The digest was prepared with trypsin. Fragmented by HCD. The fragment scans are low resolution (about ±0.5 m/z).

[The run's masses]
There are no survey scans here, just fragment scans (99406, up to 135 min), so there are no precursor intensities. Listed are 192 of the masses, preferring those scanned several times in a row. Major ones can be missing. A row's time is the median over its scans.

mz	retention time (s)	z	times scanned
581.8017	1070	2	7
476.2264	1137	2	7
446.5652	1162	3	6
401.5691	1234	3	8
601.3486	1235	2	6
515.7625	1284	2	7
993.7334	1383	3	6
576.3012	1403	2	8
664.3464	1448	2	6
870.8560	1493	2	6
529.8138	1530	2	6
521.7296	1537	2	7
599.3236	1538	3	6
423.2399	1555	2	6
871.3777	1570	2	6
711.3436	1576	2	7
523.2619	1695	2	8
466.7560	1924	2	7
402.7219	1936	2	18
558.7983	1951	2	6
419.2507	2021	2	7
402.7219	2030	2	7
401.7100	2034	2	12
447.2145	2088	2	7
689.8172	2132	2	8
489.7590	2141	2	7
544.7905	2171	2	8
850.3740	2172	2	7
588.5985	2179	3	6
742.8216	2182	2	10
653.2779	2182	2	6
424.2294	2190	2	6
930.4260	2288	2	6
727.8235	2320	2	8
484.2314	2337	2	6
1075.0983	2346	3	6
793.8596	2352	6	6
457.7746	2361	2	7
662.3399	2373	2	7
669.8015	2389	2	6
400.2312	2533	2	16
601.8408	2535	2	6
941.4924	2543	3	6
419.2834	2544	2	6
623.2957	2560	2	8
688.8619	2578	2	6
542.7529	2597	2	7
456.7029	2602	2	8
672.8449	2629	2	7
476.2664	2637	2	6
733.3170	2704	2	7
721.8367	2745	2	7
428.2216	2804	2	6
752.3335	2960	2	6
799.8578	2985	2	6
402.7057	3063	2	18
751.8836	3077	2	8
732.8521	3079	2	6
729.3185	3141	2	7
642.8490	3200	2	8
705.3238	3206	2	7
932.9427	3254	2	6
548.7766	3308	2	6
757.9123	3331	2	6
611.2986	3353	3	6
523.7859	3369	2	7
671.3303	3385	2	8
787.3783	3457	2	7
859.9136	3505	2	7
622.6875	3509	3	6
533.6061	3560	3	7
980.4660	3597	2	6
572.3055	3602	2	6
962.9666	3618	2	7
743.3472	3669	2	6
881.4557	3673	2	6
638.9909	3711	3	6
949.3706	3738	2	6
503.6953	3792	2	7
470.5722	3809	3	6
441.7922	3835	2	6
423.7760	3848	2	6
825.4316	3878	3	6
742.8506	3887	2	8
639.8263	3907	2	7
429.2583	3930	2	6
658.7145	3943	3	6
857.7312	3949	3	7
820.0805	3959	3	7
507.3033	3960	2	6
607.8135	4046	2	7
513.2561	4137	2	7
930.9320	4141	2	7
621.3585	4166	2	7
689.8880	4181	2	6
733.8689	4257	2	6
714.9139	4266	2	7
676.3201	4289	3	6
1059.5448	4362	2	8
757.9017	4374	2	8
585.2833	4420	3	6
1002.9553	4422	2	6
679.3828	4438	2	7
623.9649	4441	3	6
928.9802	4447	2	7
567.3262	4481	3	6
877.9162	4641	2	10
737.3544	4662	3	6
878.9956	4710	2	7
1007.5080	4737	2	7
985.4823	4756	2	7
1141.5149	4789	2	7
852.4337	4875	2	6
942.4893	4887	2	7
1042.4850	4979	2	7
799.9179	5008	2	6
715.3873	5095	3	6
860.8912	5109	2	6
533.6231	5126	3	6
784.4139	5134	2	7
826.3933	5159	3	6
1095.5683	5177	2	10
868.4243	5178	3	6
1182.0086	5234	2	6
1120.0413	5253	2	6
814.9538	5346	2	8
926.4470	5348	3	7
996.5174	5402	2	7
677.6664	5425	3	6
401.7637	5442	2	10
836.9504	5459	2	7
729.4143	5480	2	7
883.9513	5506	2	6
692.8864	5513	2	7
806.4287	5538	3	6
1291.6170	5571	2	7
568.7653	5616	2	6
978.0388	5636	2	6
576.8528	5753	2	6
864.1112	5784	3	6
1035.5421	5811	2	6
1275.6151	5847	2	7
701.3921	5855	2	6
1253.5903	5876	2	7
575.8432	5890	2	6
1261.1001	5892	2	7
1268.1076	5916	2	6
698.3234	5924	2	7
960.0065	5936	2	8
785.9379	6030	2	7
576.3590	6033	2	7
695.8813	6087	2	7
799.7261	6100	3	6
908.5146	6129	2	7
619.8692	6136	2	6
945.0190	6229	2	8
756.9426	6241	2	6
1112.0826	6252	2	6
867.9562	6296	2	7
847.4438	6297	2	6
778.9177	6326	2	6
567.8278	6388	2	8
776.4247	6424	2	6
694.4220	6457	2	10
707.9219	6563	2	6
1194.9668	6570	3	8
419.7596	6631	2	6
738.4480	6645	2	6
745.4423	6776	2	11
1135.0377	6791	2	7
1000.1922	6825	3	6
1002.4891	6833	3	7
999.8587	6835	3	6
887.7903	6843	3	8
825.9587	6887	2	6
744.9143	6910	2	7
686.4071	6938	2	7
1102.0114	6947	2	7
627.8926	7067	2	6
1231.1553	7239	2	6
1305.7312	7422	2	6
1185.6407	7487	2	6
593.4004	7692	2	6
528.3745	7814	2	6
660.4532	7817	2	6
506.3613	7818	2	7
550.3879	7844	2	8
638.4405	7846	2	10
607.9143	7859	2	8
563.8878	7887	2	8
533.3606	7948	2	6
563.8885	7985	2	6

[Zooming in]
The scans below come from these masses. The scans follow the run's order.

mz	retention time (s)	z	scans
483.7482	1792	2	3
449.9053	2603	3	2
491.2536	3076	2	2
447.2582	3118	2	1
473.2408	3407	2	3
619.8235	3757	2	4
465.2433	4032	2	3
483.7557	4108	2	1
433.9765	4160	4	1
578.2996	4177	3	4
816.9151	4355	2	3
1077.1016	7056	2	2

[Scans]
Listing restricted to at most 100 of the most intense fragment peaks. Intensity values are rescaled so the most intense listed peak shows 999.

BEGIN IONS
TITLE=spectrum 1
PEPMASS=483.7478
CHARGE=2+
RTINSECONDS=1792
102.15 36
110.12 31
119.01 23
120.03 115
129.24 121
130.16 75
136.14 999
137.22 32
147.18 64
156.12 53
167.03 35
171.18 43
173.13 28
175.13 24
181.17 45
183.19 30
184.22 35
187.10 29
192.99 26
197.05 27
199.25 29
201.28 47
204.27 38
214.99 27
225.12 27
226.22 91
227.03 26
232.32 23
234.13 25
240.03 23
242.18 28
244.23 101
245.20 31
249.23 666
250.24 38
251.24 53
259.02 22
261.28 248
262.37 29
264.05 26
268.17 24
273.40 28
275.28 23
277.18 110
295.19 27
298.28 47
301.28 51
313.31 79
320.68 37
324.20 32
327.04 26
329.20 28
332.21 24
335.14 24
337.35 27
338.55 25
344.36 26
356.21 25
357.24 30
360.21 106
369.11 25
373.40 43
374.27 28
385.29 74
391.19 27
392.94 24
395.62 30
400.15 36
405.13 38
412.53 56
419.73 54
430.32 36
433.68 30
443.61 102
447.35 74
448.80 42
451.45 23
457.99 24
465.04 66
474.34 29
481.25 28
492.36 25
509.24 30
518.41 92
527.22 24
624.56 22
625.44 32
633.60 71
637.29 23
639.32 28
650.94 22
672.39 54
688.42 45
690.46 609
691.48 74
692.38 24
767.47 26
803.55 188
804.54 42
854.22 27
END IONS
Peaks accounted for: 147.18: y_1, 261.28: y_2, 360.21: y_3, 447.35: y_4, 518.41: y_5, 690.46: y_7, 803.55: y_8, 277.18: b_2, 129.24: y_1-H2O, 244.23: y_2-NH3, 430.32: y_4-NH3, 672.39: y_7-H2O, 688.42: b_7-H2O, 249.23: a_2, 691.48: y_7 M+1, 804.54: y_8 M+1
Possible sequences:
#1 YLGDASVNK - firm, 99%

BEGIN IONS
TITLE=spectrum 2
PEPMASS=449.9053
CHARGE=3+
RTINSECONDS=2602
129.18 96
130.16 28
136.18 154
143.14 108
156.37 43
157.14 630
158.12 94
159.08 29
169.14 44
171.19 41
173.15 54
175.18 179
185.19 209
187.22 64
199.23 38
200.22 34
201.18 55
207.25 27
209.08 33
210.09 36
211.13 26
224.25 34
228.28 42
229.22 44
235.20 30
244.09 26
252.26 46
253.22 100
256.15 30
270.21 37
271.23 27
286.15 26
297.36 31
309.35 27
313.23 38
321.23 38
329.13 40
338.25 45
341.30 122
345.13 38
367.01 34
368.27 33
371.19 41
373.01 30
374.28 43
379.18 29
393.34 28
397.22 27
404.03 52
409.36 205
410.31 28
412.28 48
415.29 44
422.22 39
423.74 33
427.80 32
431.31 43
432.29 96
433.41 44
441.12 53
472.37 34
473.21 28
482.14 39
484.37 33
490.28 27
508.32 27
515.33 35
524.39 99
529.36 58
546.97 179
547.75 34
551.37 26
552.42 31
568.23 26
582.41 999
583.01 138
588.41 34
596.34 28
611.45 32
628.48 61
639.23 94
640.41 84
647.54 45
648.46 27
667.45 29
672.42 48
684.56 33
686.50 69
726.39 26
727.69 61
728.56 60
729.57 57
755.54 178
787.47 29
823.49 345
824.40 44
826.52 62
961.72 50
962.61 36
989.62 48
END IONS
Peaks accounted for: 175.18: y_1, 338.25: y_2, 409.36: y_3, 524.39: y_4, 726.39: y_6, 823.49: y_7, 546.97: y_9++, 582.41: y_10++, 185.19: b_2, 256.15: b_3, 228.28: a_3, 341.30: a_4, 157.14: a_2 or y_1-H2O, 639.23: y_5 or y_11++, 136.18: Imm-Y, 410.31: y_3 M+1
Possible sequences:
#1 ALALRPSDDAYR - firm, 99%

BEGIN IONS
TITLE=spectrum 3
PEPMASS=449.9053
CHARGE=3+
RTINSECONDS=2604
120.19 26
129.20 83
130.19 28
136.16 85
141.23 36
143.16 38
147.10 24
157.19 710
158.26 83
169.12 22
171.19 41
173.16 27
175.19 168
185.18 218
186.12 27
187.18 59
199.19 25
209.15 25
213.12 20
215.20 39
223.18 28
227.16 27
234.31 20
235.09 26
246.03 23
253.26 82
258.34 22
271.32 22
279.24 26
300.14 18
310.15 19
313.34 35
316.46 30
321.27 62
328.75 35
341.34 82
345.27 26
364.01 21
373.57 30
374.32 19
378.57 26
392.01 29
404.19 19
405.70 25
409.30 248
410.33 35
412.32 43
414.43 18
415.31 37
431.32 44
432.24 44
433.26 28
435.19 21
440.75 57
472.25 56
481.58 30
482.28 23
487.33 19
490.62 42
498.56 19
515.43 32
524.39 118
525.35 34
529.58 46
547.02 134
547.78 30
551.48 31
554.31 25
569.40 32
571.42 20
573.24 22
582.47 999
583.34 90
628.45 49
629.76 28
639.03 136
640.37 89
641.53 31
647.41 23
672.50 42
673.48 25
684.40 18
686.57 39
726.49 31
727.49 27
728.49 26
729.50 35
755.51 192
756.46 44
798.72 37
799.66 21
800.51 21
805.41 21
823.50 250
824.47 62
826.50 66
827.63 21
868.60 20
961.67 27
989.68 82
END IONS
The same precursor as scan 2 and at about the same time. Shared peaks include that scan's b_2, y_1, y_3, y_4, y_6, y_7, y_9++ and y_10++.
Peaks accounted for: 175.19: y_1, 409.30: y_3, 524.39: y_4, 726.49: y_6, 823.50: y_7, 547.02: y_9++, 582.47: y_10++, 639.03: y_11++, 185.18: b_2, 341.34: a_4, 157.19: a_2 or y_1-H2O, 136.16: Imm-Y, 410.33: y_3 M+1
Possible sequences:
#1 ALALRPSDDAYR - firm, 99%

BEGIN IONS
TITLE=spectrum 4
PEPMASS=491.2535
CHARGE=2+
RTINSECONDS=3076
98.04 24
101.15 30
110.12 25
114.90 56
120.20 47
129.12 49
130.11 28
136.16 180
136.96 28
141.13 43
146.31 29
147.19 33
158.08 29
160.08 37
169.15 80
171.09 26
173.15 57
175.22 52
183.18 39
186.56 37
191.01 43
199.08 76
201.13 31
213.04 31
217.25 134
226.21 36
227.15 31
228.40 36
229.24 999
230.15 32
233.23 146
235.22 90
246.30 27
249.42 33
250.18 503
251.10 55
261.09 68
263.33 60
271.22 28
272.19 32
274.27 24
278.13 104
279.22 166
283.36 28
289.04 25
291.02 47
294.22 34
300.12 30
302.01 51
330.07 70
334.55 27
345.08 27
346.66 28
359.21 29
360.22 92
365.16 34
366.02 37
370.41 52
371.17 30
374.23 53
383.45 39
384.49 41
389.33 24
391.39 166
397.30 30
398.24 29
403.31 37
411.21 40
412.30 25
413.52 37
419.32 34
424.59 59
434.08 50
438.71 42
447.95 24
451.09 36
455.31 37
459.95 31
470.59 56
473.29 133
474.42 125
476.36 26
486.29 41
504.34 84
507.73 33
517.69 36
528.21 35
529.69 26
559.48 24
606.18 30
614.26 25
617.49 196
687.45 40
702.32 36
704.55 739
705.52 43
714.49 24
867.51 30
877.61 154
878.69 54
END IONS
Peaks accounted for: 175.22: y_1, 391.39: y_3, 504.34: y_4, 617.49: y_5, 704.55: y_6, 867.51: y_7, 278.13: b_2, 365.16: b_3, 250.18: a_2, 136.16: Imm-Y, 705.52: y_6 M+1
Possible sequences:
#1 NYSLLSER - firm, 99%

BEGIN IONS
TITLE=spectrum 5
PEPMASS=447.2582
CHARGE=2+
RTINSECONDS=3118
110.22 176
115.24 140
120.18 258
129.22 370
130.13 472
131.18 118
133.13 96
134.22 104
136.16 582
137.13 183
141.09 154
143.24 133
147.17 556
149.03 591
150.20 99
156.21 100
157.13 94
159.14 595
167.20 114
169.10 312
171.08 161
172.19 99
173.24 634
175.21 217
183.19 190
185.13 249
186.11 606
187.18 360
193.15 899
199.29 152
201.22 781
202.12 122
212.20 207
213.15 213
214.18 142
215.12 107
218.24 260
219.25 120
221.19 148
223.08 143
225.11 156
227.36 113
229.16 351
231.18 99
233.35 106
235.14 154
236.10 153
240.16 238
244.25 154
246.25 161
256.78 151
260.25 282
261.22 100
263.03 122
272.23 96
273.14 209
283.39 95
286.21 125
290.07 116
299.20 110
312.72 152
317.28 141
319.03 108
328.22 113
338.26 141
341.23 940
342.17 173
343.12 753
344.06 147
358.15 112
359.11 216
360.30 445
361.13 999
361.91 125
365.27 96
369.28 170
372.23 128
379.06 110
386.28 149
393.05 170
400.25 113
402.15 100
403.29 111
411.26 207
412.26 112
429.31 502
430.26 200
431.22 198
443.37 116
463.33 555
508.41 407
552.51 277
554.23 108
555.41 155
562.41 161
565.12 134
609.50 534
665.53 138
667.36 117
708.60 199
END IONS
Peaks accounted for: 147.17: y_1, 260.25: y_2, 508.41: y_4, 609.50: y_5, 186.11: b_2, 386.28: b_4, 129.22: y_1-H2O, 169.10: b_2-NH3, 120.18: Imm-F
Possible sequences:
#1 ANVTFTLK - firm, 98%

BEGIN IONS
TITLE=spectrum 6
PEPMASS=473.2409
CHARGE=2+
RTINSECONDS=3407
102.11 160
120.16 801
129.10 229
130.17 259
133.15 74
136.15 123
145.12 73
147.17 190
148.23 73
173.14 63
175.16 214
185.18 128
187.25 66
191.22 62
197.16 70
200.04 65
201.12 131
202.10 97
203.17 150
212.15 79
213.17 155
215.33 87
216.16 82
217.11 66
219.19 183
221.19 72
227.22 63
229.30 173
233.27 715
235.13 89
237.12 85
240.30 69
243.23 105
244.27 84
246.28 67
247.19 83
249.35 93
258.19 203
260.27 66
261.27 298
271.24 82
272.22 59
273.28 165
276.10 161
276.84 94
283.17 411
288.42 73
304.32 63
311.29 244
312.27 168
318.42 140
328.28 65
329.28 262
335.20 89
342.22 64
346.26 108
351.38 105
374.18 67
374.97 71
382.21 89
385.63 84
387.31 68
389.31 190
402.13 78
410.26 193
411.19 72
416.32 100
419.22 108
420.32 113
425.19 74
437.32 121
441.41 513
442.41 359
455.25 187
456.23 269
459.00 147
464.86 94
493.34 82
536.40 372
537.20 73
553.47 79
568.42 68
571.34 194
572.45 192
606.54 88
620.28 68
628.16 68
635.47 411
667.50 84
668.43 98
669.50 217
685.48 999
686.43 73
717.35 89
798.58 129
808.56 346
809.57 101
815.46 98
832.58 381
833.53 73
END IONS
Peaks accounted for: 147.17: y_1, 276.10: y_2, 389.31: y_3, 536.40: y_4, 635.47: y_5, 318.42: y_5++, 798.58: y_6, 311.29: b_2, 410.26: b_3, 130.17: y_1-NH3, 258.19: y_2-H2O, 283.17: a_2, 382.21: a_3, 136.15: Imm-Y, 411.19: b_3 M+1
Possible sequences:
#1 M(ox)YVFLEK - firm, 99%

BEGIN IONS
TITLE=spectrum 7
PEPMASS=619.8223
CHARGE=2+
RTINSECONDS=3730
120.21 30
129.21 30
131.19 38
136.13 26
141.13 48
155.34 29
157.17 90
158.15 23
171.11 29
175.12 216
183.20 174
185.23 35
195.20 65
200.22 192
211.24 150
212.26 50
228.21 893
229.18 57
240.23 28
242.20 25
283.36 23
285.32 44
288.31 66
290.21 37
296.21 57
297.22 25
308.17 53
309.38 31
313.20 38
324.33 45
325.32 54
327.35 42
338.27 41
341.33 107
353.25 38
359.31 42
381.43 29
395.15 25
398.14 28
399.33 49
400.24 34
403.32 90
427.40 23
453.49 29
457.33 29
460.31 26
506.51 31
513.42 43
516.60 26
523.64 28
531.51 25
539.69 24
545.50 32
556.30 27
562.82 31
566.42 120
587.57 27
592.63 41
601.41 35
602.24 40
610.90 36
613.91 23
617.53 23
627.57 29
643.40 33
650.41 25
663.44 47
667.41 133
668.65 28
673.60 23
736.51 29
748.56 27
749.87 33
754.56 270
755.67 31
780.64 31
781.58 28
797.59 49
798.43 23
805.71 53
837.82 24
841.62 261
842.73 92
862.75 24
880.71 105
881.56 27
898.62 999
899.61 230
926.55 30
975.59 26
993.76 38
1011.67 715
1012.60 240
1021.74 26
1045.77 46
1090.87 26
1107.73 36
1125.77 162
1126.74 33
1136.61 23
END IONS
Peaks accounted for: 175.12: y_1, 290.21: y_2, 403.32: y_3, 566.42: y_4, 667.41: y_5, 754.56: y_6, 841.62: y_7, 898.62: y_8, 1011.67: y_9, 1125.77: y_10, 228.21: b_2, 341.33: b_3, 673.60: b_7, 157.17: y_1-H2O, 650.41: y_5-NH3, 736.51: y_6-H2O, 1107.73: y_10-H2O, 211.24: b_2-NH3, 324.33: b_3-NH3, 381.43: b_4-NH3, 200.22: a_2, 136.13: Imm-Y, 755.67: y_6 M+1, 842.73: y_7 M+1, 899.61: y_8 M+1, 1012.60: y_9 M+1, 1126.74: y_10 M+1
Possible sequences:
#1 LNLGSSTYLDR - firm, 99%

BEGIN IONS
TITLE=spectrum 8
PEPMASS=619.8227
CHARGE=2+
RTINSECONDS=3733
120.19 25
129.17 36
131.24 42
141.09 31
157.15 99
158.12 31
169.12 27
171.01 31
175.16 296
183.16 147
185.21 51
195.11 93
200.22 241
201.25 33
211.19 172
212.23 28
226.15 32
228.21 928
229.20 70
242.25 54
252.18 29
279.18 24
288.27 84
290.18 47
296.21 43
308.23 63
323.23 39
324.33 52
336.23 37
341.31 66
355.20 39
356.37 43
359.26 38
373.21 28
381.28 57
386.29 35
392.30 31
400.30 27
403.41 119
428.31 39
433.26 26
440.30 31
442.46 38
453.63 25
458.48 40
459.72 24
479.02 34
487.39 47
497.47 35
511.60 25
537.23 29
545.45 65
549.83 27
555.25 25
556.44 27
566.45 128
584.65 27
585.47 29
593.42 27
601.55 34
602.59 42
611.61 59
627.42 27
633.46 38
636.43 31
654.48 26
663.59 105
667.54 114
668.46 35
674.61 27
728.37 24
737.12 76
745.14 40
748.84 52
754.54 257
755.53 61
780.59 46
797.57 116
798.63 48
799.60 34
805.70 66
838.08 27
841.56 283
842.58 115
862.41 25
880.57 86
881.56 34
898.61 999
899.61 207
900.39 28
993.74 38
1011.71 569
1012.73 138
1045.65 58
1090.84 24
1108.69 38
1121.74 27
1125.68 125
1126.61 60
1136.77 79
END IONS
Same precursor as scan 7 and at about the same time. The peaks in common include that scan's y_3, y_4, y_5, y_6, y_7, y_8, y_9 and y_10.
Peaks accounted for: 175.16: y_1, 403.41: y_3, 566.45: y_4, 667.54: y_5, 754.54: y_6, 841.56: y_7, 898.61: y_8, 1011.71: y_9, 1125.68: y_10, 228.21: b_2, 341.31: b_3, 880.57: y_8-H2O, 993.74: y_9-H2O, 1108.69: y_10-NH3, 211.19: b_2-NH3, 324.33: b_3-NH3, 381.28: b_4-NH3, 200.22: a_2, 668.46: y_5 M+1, 755.53: y_6 M+1, 842.58: y_7 M+1, 899.61: y_8 M+1, 1012.73: y_9 M+1, 1126.61: y_10 M+1
Possible sequences:
#1 LNLGSSTYLDR - firm, 99%

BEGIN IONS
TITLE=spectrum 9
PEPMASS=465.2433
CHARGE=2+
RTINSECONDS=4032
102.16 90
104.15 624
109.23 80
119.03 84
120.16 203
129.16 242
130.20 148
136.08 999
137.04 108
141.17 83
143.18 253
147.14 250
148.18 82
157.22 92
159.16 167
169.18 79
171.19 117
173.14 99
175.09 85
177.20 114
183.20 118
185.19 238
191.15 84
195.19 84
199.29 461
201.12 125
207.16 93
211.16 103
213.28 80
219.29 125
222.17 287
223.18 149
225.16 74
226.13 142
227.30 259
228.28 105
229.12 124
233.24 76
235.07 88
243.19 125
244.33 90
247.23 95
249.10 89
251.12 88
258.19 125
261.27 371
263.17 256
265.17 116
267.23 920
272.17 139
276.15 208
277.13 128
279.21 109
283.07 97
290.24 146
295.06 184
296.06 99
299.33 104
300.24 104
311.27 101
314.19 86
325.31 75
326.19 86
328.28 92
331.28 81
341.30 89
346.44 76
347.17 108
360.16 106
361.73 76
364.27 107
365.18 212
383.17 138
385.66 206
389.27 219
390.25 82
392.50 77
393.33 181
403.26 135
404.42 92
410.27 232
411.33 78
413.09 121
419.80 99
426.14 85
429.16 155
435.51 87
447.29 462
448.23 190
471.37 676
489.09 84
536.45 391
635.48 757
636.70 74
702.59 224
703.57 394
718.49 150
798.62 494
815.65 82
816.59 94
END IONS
Compared with scan 6, the neutral mass is about 16.00 Da lighter. Recurring here: that scan's y_1, y_2, y_3, y_4, y_5 and y_6. Shifted by that mass: scan 6's b_2 to 295.06.
Peaks accounted for: 147.14: y_1, 276.15: y_2, 389.27: y_3, 536.45: y_4, 635.48: y_5, 798.62: y_6, 295.06: b_2, 129.16: y_1-H2O, 267.23: a_2, 120.16: Imm-F, 136.08: Imm-Y, 390.25: y_3 M+1
Possible sequences:
#1 MYVFLEK - firm, 99%

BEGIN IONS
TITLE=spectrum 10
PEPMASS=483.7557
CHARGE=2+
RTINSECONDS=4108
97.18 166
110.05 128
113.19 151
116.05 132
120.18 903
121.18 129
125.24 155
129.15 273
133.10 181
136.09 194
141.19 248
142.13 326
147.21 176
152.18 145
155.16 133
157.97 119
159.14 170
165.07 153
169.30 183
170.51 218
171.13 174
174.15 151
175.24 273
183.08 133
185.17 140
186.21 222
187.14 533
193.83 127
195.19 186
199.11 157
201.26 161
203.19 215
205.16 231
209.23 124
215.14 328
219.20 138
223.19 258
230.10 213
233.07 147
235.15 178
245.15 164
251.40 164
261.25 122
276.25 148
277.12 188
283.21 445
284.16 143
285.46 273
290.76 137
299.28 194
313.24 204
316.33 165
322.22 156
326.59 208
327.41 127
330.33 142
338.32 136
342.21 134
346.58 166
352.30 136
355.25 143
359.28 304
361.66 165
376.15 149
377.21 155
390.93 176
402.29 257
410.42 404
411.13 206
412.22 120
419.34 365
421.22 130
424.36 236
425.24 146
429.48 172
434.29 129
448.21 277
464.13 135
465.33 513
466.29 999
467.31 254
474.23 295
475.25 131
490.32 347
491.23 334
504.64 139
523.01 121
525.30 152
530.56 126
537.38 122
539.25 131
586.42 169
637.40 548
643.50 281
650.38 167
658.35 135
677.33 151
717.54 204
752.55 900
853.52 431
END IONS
Peaks accounted for: 175.24: y_1, 322.22: y_2, 419.34: y_3, 490.32: y_4, 637.40: y_5, 752.55: y_6, 853.52: y_7, 215.14: b_2, 330.33: b_3, 402.29: y_3-NH3, 187.14: a_2, 120.18: Imm-F
Possible sequences:
#1 LTDFAPFR - firm, 99%

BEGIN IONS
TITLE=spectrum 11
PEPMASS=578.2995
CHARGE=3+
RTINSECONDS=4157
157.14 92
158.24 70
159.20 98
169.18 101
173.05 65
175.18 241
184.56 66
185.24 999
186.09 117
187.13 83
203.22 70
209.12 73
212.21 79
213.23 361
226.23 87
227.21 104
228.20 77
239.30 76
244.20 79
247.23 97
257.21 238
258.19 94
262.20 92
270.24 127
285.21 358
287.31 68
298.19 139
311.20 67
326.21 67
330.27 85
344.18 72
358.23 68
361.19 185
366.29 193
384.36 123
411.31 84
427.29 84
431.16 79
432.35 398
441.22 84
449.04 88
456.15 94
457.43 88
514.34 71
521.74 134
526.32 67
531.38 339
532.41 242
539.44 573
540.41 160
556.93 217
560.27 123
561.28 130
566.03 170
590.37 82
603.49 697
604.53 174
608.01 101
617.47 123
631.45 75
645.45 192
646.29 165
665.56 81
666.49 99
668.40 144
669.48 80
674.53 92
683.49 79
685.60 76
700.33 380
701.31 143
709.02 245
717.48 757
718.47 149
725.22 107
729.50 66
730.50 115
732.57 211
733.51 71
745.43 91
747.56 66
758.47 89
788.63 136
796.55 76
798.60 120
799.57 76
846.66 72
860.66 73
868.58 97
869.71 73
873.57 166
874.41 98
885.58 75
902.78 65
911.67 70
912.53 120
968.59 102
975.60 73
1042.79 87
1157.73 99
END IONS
Peaks accounted for: 175.18: y_1, 603.49: y_5, 732.57: y_6, 860.66: y_7, 975.60: y_8, 725.22: y_12++, 798.60: y_13++, 285.21: b_2, 384.36: b_3, 531.38: b_4, 645.45: b_5, 758.47: b_6, 873.57: b_7, 566.03: b_9++, 366.29: b_3-H2O, 556.93: b_9-H2O++, 257.21: a_2, 617.47: a_5, 730.50: a_6, 604.53: y_5 M+1, 733.51: y_6 M+1, 874.41: b_7 M+1
Possible sequences:
#1 HFVFNLDKEPAM(ox)LR - firm, 99%

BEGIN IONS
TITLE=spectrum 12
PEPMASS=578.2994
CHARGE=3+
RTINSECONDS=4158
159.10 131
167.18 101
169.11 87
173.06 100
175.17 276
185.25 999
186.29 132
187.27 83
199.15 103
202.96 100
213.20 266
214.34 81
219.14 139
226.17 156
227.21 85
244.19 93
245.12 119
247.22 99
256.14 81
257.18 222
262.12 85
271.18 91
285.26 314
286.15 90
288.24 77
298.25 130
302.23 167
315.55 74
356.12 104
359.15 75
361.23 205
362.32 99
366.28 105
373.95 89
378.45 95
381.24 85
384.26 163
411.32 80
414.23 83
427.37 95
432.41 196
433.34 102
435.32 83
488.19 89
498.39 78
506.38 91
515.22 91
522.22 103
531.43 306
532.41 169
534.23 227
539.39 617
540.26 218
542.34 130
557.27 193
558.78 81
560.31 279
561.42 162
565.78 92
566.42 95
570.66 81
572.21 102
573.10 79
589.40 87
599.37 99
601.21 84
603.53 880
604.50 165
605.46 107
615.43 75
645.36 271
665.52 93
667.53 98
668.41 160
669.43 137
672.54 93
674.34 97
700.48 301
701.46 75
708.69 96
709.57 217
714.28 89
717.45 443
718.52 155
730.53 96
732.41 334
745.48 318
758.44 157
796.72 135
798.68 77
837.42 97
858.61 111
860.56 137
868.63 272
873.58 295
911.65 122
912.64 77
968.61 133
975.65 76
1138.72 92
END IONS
Same precursor as scan 11 and at about the same time. Shared peaks include scan 11's b_6, b_7, y_1, y_5, y_6, y_7, y_8 and y_13++.
Peaks accounted for: 175.17: y_1, 288.24: y_2, 435.32: y_3, 506.38: y_4, 603.53: y_5, 732.41: y_6, 860.56: y_7, 975.65: y_8, 798.68: y_13++, 285.26: b_2, 384.26: b_3, 531.43: b_4, 645.36: b_5, 758.44: b_6, 873.58: b_7, 366.28: b_3-H2O, 604.50: y_5 M+1
Possible sequences:
#1 HFVFNLDKEPAM(ox)LR - firm, 99%

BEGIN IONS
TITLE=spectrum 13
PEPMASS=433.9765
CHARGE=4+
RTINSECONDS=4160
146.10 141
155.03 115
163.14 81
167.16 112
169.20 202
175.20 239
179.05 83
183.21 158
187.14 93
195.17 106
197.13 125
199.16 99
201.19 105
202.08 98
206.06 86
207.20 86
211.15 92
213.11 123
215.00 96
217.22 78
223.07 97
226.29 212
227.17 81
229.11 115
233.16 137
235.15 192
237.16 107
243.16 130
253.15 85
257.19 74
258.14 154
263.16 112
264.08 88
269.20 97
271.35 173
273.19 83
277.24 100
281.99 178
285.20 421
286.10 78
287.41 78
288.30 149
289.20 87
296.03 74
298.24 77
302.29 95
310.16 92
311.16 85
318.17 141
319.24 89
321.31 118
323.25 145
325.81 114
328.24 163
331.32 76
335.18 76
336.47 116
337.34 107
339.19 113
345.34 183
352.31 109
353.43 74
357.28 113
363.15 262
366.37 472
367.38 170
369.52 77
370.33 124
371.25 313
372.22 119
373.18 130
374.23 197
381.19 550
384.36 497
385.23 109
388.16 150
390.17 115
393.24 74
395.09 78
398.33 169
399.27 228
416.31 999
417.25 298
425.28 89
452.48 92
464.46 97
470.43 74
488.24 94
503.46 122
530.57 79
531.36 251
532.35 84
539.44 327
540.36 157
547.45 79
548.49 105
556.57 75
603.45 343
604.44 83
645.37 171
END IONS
Same neutral mass as scan 11, at another charge and at about the same time. Recurring here: scan 11's b_2, b_3, b_4, b_5, y_1 and y_5.
Peaks accounted for: 175.20: y_1, 288.30: y_2, 603.45: y_5, 285.20: b_2, 384.36: b_3, 531.36: b_4, 645.37: b_5, 257.19: a_2, 385.23: b_3 M+1, 532.35: b_4 M+1, 604.44: y_5 M+1
Possible sequences:
#1 HFVFNLDKEPAM(ox)LR - firm, 99%

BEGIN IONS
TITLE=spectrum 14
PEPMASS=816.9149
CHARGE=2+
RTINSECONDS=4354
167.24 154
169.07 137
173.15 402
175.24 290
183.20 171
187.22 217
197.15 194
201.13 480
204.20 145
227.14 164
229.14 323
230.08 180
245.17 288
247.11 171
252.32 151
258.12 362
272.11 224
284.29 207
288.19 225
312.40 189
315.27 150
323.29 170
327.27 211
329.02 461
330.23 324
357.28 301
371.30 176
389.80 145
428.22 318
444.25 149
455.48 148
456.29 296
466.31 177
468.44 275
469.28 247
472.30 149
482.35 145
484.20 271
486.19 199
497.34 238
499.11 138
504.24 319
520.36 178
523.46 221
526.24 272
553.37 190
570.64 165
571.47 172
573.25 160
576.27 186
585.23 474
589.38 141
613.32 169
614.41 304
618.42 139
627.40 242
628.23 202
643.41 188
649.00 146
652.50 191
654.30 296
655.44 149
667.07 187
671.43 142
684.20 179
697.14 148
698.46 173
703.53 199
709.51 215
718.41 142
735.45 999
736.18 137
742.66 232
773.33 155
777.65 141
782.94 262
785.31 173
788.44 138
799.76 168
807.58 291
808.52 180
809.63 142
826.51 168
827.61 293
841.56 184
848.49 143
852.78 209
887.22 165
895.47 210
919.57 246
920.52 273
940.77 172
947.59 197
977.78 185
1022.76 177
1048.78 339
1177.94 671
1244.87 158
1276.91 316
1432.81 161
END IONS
Peaks accounted for: 175.24: y_1, 735.45: y_6, 848.49: y_7, 919.57: y_8, 1048.78: y_9, 1177.94: y_10, 589.38: y_10++, 1276.91: y_11, 1432.81: y_13, 201.13: b_2, 258.12: b_3, 357.28: b_4, 456.29: b_5, 585.23: b_6, 785.31: b_8, 718.41: y_6-NH3, 183.20: b_2-H2O, 173.15: a_2
Possible sequences:
#1 AEGVVEEALPNTTFR - firm, 99%

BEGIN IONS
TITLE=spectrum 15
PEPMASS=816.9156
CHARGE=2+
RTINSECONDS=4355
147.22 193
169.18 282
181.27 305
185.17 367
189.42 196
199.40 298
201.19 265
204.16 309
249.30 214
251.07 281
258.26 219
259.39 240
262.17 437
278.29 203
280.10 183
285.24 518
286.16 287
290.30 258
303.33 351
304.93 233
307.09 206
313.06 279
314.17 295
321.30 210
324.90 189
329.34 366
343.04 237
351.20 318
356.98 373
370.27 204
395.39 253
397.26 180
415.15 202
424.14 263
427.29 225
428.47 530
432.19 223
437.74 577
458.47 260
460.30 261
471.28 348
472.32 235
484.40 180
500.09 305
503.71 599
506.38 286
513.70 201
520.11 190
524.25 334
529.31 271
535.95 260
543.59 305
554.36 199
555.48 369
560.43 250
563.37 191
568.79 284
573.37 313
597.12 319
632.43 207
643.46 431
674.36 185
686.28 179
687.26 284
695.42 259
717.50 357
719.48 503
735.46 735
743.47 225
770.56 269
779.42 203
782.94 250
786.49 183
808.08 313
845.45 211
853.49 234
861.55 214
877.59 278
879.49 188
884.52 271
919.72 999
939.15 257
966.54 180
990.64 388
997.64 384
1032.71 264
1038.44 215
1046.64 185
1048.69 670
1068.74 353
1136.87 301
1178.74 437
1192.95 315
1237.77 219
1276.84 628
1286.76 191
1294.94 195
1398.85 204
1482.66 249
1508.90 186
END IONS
The same precursor as scan 14 and at about the same time. The peaks in common include scan 14's b_2, b_3, y_6, y_8, y_9 and y_11.
Peaks accounted for: 524.25: y_4, 735.46: y_6, 919.72: y_8, 1048.69: y_9, 1276.84: y_11, 201.19: b_2, 258.26: b_3, 506.38: y_4-H2O, 808.08: p-H2O++
Possible sequences:
#1 AEGVVEEALPNTTFR - firm, 98%

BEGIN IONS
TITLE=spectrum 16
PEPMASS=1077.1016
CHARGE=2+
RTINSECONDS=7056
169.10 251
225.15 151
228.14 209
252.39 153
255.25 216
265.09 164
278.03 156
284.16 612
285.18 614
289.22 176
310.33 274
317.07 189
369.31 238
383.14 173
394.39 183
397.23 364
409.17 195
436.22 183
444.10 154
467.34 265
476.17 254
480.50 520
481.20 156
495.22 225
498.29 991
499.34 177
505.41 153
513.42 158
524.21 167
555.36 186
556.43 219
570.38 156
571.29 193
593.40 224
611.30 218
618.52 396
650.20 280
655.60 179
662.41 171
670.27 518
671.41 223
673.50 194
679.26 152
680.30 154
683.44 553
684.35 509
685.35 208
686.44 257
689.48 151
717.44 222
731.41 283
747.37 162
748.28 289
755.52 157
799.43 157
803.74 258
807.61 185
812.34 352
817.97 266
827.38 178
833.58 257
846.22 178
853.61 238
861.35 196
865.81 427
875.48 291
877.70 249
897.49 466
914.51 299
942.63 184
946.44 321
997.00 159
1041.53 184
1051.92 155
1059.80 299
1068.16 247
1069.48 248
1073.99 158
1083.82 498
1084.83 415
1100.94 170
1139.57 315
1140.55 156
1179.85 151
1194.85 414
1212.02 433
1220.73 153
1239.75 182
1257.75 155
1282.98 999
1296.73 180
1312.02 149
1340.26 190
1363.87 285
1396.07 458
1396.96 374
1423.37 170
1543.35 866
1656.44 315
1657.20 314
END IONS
Peaks accounted for: 555.36: y_5, 683.44: y_6, 897.49: y_8, 997.00: y_9, 1083.82: y_10, 1212.02: y_11, 1282.98: y_12, 1396.07: y_13, 1543.35: y_14, 1656.44: y_15, 169.10: b_2, 284.16: b_3, 397.23: b_4, 498.29: b_5, 611.30: b_6, 942.63: b_9, 480.50: b_5-H2O, 593.40: b_6-H2O, 853.61: b_8-H2O, 369.31: a_4 or y_3-H2O, 1068.16: p-H2O++, 499.34: b_5 M+1, 1084.83: y_10 M+1, 1396.96: y_13 M+1
Possible sequences:
#1 PADLTLFLAQSVVDQPALVR - firm, 99%

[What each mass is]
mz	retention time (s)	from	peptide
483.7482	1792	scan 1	YLGDASVNK
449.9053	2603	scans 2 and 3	ALALRPSDDAYR
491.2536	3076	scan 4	NYSLLSER
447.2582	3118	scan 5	ANVTFTLK
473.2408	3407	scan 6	M(ox)YVFLEK
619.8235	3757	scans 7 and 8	LNLGSSTYLDR
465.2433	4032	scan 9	MYVFLEK
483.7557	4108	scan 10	LTDFAPFR
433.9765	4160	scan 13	HFVFNLDKEPAM(ox)LR
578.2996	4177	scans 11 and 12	HFVFNLDKEPAM(ox)LR
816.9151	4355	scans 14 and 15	AEGVVEEALPNTTFR
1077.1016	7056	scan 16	PADLTLFLAQSVVDQPALVR